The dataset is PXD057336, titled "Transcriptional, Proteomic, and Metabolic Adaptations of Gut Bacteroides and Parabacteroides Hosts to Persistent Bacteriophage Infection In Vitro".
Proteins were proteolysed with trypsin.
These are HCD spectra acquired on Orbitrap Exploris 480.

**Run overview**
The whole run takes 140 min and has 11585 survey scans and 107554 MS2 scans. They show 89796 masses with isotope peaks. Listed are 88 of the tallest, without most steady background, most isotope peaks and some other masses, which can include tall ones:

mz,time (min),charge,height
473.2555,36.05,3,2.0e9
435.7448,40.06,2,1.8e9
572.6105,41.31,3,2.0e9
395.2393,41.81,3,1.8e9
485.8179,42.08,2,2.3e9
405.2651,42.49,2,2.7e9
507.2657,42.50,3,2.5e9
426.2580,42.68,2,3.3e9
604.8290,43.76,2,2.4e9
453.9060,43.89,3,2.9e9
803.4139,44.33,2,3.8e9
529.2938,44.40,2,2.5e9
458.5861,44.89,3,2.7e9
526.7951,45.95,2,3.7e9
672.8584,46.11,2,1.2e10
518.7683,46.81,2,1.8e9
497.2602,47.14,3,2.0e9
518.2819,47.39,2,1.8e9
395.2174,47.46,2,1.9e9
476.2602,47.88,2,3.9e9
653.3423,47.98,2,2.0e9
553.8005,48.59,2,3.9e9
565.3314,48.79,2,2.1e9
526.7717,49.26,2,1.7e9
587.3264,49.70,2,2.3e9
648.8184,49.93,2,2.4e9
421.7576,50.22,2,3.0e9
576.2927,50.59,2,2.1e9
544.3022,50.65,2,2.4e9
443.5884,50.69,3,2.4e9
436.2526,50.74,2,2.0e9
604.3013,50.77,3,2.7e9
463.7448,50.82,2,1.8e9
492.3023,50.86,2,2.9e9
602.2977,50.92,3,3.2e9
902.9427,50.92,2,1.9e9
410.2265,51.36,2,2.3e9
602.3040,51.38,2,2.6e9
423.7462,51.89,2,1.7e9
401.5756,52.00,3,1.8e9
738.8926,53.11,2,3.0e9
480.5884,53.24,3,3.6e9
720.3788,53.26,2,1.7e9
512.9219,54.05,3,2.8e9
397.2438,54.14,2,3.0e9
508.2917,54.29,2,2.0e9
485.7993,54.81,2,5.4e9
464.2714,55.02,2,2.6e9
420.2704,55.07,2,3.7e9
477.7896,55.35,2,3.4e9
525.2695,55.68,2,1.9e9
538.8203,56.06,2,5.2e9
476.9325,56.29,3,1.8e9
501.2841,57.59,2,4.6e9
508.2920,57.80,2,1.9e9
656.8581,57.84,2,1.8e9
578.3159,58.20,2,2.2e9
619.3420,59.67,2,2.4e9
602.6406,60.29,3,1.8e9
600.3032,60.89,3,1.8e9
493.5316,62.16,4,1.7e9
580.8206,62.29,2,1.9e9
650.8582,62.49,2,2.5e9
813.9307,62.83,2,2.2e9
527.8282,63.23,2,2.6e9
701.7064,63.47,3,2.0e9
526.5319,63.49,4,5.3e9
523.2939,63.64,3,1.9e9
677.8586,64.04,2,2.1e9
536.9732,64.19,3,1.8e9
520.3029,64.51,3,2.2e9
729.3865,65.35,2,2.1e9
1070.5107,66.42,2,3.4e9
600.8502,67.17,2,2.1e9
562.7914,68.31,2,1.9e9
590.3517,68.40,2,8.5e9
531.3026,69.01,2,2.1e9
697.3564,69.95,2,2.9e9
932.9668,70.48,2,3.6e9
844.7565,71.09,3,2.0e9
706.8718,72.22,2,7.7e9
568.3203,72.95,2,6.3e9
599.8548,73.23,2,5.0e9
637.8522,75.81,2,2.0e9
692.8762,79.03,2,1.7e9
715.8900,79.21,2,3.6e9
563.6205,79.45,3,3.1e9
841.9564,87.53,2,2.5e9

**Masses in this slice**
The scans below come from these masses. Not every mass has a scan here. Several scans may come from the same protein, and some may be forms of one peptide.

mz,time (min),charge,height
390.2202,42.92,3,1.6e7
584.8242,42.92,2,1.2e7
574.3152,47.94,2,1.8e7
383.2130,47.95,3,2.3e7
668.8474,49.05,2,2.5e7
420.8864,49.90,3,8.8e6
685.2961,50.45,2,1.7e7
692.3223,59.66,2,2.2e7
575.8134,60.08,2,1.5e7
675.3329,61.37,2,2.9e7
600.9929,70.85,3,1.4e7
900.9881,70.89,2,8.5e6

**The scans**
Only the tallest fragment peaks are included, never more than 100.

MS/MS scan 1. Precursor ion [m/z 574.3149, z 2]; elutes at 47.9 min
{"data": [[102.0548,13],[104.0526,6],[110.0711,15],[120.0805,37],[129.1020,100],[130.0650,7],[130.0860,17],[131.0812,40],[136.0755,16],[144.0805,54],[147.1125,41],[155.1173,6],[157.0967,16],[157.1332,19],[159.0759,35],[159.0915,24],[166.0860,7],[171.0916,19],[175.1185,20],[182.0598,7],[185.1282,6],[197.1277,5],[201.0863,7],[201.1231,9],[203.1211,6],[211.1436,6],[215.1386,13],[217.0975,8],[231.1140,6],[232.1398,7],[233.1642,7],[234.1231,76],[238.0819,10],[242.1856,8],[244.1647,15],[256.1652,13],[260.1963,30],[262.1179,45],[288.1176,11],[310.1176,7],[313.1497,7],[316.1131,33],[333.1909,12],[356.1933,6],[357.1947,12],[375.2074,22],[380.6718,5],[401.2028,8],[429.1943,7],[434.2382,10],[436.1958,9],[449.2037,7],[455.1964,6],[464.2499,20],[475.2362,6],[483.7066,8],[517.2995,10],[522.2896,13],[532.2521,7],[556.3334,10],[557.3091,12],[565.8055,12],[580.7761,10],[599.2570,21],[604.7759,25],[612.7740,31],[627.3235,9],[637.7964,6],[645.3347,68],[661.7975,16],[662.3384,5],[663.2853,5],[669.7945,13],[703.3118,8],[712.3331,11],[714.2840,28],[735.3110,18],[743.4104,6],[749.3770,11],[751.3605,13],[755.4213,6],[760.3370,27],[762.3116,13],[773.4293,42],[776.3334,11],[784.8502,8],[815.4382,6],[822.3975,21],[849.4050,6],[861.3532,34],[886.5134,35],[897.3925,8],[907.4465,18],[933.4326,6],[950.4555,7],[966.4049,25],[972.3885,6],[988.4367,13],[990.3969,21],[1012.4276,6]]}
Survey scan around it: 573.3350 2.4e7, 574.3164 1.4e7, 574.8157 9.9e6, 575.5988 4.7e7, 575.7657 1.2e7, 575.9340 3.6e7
Explained peaks:
ion	m/z
imm(F)	120.0805
y1-H2O	129.1020
y1-NH3	130.0860
y1	147.1125
imm(W)	159.0915
a2	234.1231
b2	262.1179
internal-PNT	313.1497
y2	333.1909
b3-H2O	357.1947
y3	434.2382
y8^2	517.2995
precursor-NH3^2	565.8055
y5-H2O	627.3235
y5	645.3347
y6-H2O	755.4213
y6	773.4293
b7	815.4382
y7	886.5134
Top hit: NFIKPNTWK
Estimated probability: 0.99
Probable second peptide in the scan: SAEFDYC(cam)TR (2+, m/z 574.74): b2 159.0759, y1 175.1185, b3 288.1176, y3 436.1958, y4 599.2570, y5 714.2840, y6 861.3532, y7 990.3969

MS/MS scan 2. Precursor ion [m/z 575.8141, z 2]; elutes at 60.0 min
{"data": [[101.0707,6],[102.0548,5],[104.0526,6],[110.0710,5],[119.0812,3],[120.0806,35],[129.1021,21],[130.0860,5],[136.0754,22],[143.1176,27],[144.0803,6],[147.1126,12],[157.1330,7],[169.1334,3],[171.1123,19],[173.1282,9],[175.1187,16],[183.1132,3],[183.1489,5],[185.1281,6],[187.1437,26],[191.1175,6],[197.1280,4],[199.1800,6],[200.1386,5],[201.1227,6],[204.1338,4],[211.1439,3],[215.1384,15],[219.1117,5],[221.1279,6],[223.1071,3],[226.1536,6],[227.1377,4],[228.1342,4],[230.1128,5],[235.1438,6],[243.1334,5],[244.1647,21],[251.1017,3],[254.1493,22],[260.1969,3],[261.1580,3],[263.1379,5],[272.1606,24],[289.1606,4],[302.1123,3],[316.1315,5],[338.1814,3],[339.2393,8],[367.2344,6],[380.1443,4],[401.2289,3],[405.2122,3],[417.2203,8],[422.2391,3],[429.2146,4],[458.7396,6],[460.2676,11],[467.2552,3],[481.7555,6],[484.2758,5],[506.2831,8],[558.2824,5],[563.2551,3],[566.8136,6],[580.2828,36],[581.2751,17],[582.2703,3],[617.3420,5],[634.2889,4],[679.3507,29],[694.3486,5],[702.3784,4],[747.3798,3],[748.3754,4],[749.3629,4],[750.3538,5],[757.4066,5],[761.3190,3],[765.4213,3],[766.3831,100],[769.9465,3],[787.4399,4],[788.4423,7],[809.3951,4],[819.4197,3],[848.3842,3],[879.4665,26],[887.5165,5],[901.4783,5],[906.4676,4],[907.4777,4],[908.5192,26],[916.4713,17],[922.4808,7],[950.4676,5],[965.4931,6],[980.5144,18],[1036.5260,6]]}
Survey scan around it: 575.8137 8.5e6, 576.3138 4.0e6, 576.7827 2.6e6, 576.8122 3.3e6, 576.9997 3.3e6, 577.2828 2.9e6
Explained peaks:
ion	m/z
imm(Q)	101.0707
imm(Y)	136.0754
a2	143.1176
b2	171.1123
internal-LS-CO	173.1282
y1	175.1187
internal-LS-H2O	183.1132
internal-LT-CO	187.1437
internal-LT-H2O	197.1280
internal-LS	201.1227
internal-LT	215.1384
internal-VY-CO	235.1438
a3	244.1647
b3-H2O	254.1493
internal-VY	263.1379
b3	272.1606
y2	289.1606
b4-H2O	367.2344
y3	417.2203
y8-H2O^2	481.7555
y4-NH3	563.2551
precursor-H2O^2	566.8136
y4	580.2828
y5	679.3507
y6-H2O	748.3754
y6-NH3	749.3629
y6	766.3831
y7	879.4665
y8	980.5144
Top hit: GLTLSVYQNR
Estimated probability: 0.99

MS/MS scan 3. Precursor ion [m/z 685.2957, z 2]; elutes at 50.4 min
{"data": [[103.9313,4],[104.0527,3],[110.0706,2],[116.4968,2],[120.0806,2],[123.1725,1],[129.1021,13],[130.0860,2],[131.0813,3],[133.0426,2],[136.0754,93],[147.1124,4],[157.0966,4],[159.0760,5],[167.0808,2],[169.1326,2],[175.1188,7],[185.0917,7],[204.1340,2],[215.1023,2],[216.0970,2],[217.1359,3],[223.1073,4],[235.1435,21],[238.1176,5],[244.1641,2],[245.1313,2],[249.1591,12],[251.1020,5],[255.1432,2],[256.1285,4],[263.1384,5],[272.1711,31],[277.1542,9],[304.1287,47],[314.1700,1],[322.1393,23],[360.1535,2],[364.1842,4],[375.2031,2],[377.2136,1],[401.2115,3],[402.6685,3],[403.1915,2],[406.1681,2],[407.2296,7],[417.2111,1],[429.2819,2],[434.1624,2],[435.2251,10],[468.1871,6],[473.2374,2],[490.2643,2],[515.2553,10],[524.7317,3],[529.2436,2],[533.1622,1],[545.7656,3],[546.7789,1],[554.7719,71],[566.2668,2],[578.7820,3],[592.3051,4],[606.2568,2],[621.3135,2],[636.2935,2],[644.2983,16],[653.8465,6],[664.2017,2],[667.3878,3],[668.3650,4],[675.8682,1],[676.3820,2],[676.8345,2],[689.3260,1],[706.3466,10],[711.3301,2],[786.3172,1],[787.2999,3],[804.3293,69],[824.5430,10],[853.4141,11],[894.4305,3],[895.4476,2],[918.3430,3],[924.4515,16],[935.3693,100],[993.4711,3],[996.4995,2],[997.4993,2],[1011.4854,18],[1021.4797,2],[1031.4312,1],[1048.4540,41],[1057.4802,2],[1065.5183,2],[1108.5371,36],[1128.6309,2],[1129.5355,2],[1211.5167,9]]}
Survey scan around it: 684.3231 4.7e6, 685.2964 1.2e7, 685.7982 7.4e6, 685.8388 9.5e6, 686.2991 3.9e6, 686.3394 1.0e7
Explained peaks:
ion	m/z
imm(M)	104.0527
a2	131.0813
imm(C(cam))	133.0426
imm(Y)	136.0754
b2	159.0760
y1	175.1188
internal-LM-CO	217.1359
internal-SY-CO	223.1073
internal-LM	245.1313
internal-YL-CO	249.1591
internal-SY	251.1020
y2-NH3	255.1432
y2	272.1711
internal-YL	277.1542
b3-H2O	304.1287
b3	322.1393
internal-SYL	364.1842
y3	401.2115
y6^2	402.6685
a4	407.2296
b4-H2O	417.2111
b4	435.2251
y7^2	468.1871
y4	515.2553
y8^2	524.7317
internal-C(cam)ENE	533.1622
b5	566.2668
y9^2	606.2568
y5	644.2983
y6-H2O	786.3172
y6-NH3	787.2999
y6	804.3293
y7-NH3	918.3430
y7	935.3693
y8-NH3	1031.4312
y8	1048.4540
y9	1211.5167
Top hit: ASYLMC(cam)ENEPR
Estimated probability: 0.99
Probable second peptide in the scan: YVPSAFNSQTTR (2+, m/z 685.84): b2 263.1384, y3 377.2136, y5 592.3051, y6 706.3466, y7 853.4141, y8 924.4515, y9 1011.4854, y10 1108.5371

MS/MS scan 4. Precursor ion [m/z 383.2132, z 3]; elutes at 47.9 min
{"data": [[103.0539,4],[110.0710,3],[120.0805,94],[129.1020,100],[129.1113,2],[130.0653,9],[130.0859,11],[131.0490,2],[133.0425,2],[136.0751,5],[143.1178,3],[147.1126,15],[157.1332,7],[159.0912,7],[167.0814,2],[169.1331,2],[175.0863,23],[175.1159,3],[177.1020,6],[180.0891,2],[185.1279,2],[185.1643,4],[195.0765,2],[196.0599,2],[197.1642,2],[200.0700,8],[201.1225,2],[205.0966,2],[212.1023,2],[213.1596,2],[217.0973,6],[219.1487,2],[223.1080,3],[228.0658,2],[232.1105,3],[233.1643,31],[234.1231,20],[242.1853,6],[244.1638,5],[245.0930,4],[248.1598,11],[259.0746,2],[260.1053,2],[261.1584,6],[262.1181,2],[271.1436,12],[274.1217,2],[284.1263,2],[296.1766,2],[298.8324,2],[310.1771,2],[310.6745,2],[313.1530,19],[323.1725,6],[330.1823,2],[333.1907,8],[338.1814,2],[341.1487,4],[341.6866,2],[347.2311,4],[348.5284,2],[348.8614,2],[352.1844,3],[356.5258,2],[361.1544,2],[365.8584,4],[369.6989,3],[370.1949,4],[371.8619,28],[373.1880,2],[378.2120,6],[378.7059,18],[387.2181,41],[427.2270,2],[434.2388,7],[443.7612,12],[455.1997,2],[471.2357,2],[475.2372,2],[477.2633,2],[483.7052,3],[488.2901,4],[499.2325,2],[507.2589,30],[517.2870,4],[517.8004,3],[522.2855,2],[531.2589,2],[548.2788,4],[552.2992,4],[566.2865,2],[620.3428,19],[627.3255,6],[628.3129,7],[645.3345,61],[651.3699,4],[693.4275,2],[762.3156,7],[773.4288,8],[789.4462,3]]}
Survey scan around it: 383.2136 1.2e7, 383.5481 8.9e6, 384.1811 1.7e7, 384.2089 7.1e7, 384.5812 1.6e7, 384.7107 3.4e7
Same neutral mass as scan 1, in a different charge state and at about the same time. Shared peaks include that scan's b2, y1, y2, y3, y5 and y6.
Explained peaks:
ion	m/z
imm(F)	120.0805
y1-H2O	129.1020
y1-NH3	130.0859
y1	147.1126
imm(W)	159.0912
internal-PN	212.1023
internal-FI-CO	233.1643
a2	234.1231
internal-IK	242.1853
b2-NH3	245.0930
internal-FI	261.1584
b2	262.1181
y7^3	296.1766
y5^2	323.1725
y2	333.1907
y6-H2O^2	378.2120
y6-NH3^2	378.7059
y6^2	387.2181
y3	434.2388
y7^2	443.7612
internal-PNTW	499.2325
y4-NH3	531.2589
y4	548.2788
y5-H2O	627.3255
y5-NH3	628.3129
y5	645.3345
y6	773.4288
Top hit: NFIKPNTWK
Estimated probability: 0.99

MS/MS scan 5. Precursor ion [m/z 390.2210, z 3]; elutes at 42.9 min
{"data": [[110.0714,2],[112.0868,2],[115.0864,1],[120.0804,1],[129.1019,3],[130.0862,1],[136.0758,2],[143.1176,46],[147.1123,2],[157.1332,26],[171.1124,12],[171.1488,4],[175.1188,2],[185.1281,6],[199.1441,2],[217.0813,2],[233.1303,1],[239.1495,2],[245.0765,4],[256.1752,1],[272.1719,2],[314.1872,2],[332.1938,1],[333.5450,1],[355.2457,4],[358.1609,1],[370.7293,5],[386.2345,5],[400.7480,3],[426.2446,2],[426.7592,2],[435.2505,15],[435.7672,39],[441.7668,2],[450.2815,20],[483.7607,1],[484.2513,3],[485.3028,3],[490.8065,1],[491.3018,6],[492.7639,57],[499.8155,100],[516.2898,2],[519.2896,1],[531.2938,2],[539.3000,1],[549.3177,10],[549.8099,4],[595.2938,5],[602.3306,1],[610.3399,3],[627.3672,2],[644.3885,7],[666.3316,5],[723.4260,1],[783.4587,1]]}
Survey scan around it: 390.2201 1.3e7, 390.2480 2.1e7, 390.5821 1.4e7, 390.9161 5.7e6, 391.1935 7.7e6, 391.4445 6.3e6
Explained peaks:
ion	m/z
imm(R-NH3)	112.0868
a2	157.1332
y1	175.1188
b2	185.1281
y2	272.1719
y5^2	314.1872
internal-LDE	358.1609
y6^2	370.7293
y7-H2O^2	426.2446
y7^2	435.2505
y8-H2O^2	483.7607
y8-NH3^2	484.2513
y8^2	492.7639
y4-NH3	539.3000
y5-NH3	610.3399
y5	627.3672
y6-NH3	723.4260
Top hit: ALDELAQRPR
Estimated probability: 0.99

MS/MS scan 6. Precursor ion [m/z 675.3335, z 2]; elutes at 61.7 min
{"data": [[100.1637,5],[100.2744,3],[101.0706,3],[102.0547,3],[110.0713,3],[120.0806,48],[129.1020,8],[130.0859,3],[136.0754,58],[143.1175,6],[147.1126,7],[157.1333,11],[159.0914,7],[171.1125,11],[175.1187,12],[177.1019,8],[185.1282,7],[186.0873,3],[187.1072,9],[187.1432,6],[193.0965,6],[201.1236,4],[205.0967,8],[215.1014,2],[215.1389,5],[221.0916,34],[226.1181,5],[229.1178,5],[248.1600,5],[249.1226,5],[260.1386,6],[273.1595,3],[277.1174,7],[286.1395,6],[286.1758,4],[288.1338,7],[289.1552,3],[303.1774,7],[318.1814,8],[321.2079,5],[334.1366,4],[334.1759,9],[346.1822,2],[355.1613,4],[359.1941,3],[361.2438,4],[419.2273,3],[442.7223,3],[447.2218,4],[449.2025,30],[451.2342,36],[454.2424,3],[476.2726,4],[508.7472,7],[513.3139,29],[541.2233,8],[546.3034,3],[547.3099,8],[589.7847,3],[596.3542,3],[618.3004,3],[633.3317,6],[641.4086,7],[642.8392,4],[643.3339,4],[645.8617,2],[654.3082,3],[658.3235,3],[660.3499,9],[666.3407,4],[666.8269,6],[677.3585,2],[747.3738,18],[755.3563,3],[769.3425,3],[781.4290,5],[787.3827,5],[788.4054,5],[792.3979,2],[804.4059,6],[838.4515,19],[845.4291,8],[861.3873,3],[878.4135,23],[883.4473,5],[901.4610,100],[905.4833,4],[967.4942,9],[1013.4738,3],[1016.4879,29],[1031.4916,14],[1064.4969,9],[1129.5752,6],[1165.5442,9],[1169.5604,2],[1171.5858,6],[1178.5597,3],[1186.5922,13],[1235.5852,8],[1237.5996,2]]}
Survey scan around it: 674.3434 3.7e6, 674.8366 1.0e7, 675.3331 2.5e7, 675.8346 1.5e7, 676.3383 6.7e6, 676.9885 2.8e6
Explained peaks:
ion	m/z
imm(Q)	101.0706
imm(E)	102.0547
y1-H2O	129.1020
y1-NH3	130.0859
imm(Y)	136.0754
internal-GL-CO	143.1175
y1	147.1126
internal-GL	171.1125
internal-LT-CO	187.1432
a2	193.0965
internal-LD-CO	201.1236
internal-LT	215.1389
b2	221.0916
internal-PQ	226.1181
internal-LD	229.1178
y2	248.1600
internal-GLD	286.1395
b3	334.1759
internal-PQE	355.1613
y3	361.2438
y8-NH3^2	442.7223
b4	449.2025
y8^2	451.2342
y4	476.2726
y9^2	508.7472
internal-PQEAD	541.2233
y5	547.3099
internal-PQEADL	654.3082
y7-NH3	787.3827
y7	804.4059
y8-H2O	883.4473
y8	901.4610
y9	1016.4879
y10	1129.5752
y11-NH3	1169.5604
y11	1186.5922
Top hit: YGLDPQEADLTK
Estimated probability: 0.99

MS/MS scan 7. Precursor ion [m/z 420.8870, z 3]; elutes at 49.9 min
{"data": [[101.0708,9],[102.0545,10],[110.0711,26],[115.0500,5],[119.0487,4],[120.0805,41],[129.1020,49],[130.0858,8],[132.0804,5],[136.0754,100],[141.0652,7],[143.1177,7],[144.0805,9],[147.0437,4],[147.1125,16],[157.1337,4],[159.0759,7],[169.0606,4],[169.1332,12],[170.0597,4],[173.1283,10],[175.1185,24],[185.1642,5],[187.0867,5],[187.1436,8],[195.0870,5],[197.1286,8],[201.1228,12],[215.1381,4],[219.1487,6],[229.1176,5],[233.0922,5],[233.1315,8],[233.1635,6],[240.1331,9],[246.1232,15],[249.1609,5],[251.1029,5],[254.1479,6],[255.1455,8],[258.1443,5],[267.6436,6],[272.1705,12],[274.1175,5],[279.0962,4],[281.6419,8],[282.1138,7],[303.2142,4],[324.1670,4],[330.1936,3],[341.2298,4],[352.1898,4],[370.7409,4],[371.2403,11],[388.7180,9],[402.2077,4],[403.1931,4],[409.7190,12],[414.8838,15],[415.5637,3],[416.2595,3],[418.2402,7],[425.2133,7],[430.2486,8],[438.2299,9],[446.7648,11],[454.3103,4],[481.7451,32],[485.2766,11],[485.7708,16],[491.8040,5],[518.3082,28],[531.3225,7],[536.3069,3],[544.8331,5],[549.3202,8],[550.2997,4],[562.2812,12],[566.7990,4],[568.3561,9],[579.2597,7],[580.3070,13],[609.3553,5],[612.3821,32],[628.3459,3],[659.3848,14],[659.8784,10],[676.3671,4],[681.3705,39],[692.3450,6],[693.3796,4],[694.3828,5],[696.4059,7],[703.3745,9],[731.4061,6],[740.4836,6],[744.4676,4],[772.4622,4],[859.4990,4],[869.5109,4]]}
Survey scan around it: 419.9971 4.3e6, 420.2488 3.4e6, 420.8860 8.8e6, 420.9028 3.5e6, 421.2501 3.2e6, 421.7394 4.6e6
Explained peaks:
ion	m/z
a1	101.0708
imm(H)	110.0711
imm(F)	120.0805
imm(Y)	136.0754
b2-NH3	169.0606
internal-VP-CO	169.1332
internal-IS-CO	173.1283
y1	175.1185
internal-GH	195.0870
internal-VP	197.1286
internal-IS	201.1228
internal-GIS-H2O	240.1331
y2-NH3	255.1455
internal-GIS	258.1443
y2	272.1705
b6-H2O^2	281.6419
y3	371.2403
y6^2	409.7190
precursor-H2O^3	414.8838
b5-H2O	425.2133
y7^2	438.2299
y8^2	481.7451
y4	518.3082
y10^2	566.7990
y5	681.3705
Top hit: QGISGHYFVPR
Estimated probability: 0.99
Probable second peptide in the scan: RALLNYLKDR (3+, m/z 421.25): b3 341.2298, y3 418.2402, b4 454.3103, y4 531.3225, b5 568.3561, y5 694.3828

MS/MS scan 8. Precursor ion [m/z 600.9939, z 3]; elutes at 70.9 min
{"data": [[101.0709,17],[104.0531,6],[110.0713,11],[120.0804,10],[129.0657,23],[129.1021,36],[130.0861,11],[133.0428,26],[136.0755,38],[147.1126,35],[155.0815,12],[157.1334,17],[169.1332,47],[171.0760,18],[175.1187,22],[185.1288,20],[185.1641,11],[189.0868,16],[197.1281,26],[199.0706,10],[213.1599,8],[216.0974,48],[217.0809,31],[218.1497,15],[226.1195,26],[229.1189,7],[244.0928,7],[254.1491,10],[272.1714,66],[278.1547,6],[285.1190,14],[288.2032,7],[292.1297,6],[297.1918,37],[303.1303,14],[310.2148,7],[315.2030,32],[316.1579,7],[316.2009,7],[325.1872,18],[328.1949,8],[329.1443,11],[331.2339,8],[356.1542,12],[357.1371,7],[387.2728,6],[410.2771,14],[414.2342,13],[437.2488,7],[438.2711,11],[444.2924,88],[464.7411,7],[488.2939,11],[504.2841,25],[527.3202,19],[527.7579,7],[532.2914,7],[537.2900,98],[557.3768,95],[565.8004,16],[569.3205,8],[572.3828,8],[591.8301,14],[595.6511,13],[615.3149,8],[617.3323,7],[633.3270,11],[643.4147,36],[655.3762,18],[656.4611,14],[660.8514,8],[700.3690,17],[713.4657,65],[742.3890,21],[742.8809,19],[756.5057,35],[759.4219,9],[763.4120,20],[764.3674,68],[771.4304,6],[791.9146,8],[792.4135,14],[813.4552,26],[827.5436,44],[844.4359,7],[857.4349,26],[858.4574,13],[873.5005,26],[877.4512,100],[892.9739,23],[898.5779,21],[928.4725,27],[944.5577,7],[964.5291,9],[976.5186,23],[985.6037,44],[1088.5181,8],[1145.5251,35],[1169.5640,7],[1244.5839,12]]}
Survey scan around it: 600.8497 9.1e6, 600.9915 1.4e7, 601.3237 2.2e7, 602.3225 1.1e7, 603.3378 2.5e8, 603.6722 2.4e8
Explained peaks:
ion	m/z
imm(Q)	101.0709
imm(C(cam))	133.0428
y1	175.1187
y2	288.2032
b6^2	328.1949
y3	387.2728
b4	414.2342
y8^2	437.2488
y4	444.2924
b9^2	464.7411
b5	527.3202
y5	557.3768
b6	655.3762
y7	713.4657
b8	857.4349
y8	873.5005
b9	928.4725
b11	1145.5251
b12	1244.5839
Top hit: KGEVLQSDAC(cam)GVLGVIR
Estimated probability: 0.99
Probable second peptide in the scan: AGPVLM(ox)EPIMK (2+, m/z 601.32): b2 129.0657, y1 147.1126, b3 226.1195, y2 278.1547, b4 325.1872, b5 438.2711, y5 617.3323, y6 764.3674, y7 877.4512, y8 976.5186

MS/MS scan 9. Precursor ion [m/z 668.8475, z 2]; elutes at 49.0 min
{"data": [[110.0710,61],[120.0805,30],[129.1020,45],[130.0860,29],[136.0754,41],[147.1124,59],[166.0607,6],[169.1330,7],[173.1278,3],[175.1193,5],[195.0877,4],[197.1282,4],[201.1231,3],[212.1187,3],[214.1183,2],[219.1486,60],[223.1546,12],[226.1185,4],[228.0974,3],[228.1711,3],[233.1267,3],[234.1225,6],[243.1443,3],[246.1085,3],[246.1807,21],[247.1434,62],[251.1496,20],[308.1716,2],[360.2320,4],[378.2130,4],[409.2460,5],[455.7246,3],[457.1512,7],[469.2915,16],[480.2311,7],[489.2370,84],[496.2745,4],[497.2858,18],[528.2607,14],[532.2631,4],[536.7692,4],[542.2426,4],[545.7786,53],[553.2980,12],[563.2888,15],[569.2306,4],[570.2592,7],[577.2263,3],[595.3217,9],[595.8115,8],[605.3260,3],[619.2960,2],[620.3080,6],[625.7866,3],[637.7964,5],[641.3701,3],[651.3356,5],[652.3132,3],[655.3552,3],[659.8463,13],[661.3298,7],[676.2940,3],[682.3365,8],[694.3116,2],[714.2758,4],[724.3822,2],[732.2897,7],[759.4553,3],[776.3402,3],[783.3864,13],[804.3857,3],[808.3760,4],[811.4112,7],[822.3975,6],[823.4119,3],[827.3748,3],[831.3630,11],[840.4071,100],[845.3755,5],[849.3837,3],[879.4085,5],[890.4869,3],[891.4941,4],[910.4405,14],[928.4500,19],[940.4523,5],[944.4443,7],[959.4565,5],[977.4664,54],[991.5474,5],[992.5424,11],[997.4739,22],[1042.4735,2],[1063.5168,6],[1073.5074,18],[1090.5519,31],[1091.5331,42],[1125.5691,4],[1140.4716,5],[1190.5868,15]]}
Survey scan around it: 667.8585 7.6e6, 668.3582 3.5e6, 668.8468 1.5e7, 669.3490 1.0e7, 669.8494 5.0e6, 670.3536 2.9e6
Explained peaks:
ion	m/z
imm(H)	110.0710
imm(F)	120.0805
y1-H2O	129.1020
y1-NH3	130.0860
imm(Y)	136.0754
y1	147.1124
internal-HG	195.0877
a2	219.1486
internal-LH-CO	223.1546
y2-H2O	228.1711
y2	246.1807
b2	247.1434
internal-LH	251.1496
internal-LHG	308.1716
y3	409.2460
b9-H2O^2	455.7246
a4	469.2915
y9-H2O^2	480.2311
y9^2	489.2370
y4	496.2745
b4	497.2858
y10-H2O^2	536.7692
y10^2	545.7786
y5	553.2980
b6	655.3552
precursor-H2O^2	659.8463
y6	682.3365
y7	783.3864
y8-H2O	822.3975
b8-H2O	823.4119
y8	840.4071
b9-H2O	910.4405
b9	928.4500
y9-H2O	959.4565
y9	977.4664
b10-H2O	1073.5074
y10	1090.5519
b11	1190.5868
Top hit: FVLHGTEGSYVK
Estimated probability: 0.99

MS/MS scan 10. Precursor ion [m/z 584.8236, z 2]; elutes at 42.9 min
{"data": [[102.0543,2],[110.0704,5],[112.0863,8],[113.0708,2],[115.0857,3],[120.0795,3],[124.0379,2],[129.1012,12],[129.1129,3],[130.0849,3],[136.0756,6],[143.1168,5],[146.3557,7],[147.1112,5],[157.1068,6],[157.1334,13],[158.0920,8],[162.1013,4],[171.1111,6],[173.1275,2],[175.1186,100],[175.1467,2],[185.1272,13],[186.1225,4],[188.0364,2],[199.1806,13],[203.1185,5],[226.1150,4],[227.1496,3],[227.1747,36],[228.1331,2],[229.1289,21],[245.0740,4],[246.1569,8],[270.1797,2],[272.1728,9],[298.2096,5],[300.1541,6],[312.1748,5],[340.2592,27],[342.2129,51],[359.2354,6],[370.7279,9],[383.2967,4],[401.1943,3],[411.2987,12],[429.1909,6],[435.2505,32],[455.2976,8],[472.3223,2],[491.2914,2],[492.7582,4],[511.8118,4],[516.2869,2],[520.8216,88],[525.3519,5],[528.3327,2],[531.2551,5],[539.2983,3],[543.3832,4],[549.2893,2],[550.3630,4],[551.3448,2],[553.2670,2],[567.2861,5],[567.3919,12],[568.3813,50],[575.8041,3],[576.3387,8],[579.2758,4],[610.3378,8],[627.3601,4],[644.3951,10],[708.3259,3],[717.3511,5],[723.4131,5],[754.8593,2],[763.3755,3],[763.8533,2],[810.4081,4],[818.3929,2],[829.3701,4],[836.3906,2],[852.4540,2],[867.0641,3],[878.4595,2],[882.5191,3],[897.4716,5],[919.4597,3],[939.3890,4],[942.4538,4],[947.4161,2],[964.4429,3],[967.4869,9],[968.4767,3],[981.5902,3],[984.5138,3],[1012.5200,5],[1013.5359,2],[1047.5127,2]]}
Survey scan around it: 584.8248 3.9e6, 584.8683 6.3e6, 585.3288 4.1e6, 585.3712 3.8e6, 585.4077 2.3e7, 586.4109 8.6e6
The same neutral mass as scan 5, at another charge and at about the same time. Shared peaks include scan 5's b2, y1, y2, y5, y6^2, y7^2 and y8^2.
Explained peaks:
ion	m/z
imm(E)	102.0543
imm(R-NH3)	112.0863
imm(R)	129.1129
y1-H2O	157.1068
a2	157.1334
y1-NH3	158.0920
y1	175.1186
b2	185.1272
y2	272.1728
b3	300.1541
y6^2	370.7279
b4	429.1909
y7^2	435.2505
y8^2	492.7582
y4-NH3	539.2983
y5-NH3	610.3378
y5	627.3601
y6-NH3	723.4131
y7-NH3	852.4540
b8	897.4716
y8-NH3	967.4869
y8	984.5138
Top hit: ALDELAQRPR
Estimated probability: 0.99

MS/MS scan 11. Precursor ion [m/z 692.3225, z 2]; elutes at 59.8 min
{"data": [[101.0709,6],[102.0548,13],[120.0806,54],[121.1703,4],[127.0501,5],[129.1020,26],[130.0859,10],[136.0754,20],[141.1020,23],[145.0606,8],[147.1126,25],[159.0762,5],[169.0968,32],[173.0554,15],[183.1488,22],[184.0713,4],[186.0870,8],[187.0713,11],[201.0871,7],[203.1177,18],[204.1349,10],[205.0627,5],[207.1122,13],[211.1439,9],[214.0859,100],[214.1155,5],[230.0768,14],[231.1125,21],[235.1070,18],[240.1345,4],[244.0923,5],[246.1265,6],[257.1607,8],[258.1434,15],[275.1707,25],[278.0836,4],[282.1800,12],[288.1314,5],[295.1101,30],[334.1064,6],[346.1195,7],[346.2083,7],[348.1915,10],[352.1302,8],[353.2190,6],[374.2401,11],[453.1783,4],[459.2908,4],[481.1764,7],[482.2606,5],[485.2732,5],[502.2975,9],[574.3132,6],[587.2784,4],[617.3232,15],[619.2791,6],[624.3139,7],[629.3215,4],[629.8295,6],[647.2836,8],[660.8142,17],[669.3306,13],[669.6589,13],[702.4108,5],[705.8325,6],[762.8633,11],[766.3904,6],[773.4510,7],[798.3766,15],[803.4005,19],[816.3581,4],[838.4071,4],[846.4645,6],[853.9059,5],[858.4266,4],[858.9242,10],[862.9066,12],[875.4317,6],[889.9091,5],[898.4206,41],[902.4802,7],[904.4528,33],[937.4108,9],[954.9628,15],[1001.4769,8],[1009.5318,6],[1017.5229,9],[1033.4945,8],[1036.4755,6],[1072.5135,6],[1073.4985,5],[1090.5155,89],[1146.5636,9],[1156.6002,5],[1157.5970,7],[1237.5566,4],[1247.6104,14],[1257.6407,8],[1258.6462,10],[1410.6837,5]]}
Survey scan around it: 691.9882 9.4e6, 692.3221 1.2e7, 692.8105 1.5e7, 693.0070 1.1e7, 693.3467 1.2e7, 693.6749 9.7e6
Explained peaks: no assignments
Top hit: unassigned
Seems to contain ions of: APIAEANYTEDEAKDLAAGK (3+, m/z 693.01): y1 147.1126, b2 169.0968, y2 204.1349, y3 275.1707, b3 282.1800, y4 346.2083, b4 353.2190, y5 459.2908, b5 482.2606, y7 702.4108, y8 773.4510, y10 1017.5229, y11 1146.5636, y12 1247.6104, y13 1410.6837

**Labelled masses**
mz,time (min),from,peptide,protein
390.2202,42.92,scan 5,ALDELAQRPR,Periplasmic protein (A0A6N2REN0)
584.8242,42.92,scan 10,ALDELAQRPR,Periplasmic protein (A0A6N2REN0)
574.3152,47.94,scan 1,NFIKPNTWK,Oxidoreductase (A0AAQ0LKC6)
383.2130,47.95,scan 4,NFIKPNTWK,Oxidoreductase (A0AAQ0LKC6)
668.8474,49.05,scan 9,FVLHGTEGSYVK,Oxidoreductase (A0AAQ0LKC6)
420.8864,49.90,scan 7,QGISGHYFVPR,Periplasmic protein (A0A6N2REN0)
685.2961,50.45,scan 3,ASYLMC(cam)ENEPR,Oxidoreductase (A0AAQ0LKC6)
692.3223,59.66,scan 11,unlabelled,-
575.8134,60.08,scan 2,GLTLSVYQNR,Oxidoreductase (A0AAQ0LKC6)
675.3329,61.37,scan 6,YGLDPQEADLTK,Oxidoreductase (A0AAQ0LKC6)
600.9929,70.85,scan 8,KGEVLQSDAC(cam)GVLGVIR,Oxidoreductase (A0AAQ0LKC6)
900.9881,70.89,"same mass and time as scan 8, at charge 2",KGEVLQSDAC(cam)GVLGVIR,Oxidoreductase (A0AAQ0LKC6)

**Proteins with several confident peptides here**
- Scans 1, 2, 3, 4, 6, 8 and 9: 6 peptides of Oxidoreductase (DWX27_19225, A0AAQ0LKC6, Bacteroides intestinalis). These scans cover residues 114-123, 156-164, 231-265 and 318-334 of its 351 residues.
- Scans 5, 7 and 10: 2 peptides of Periplasmic protein (BILFYP9_00553, A0A6N2REN0, Bacteroides intestinalis). These scans cover residues 100-109 and 182-192 of its 460 residues.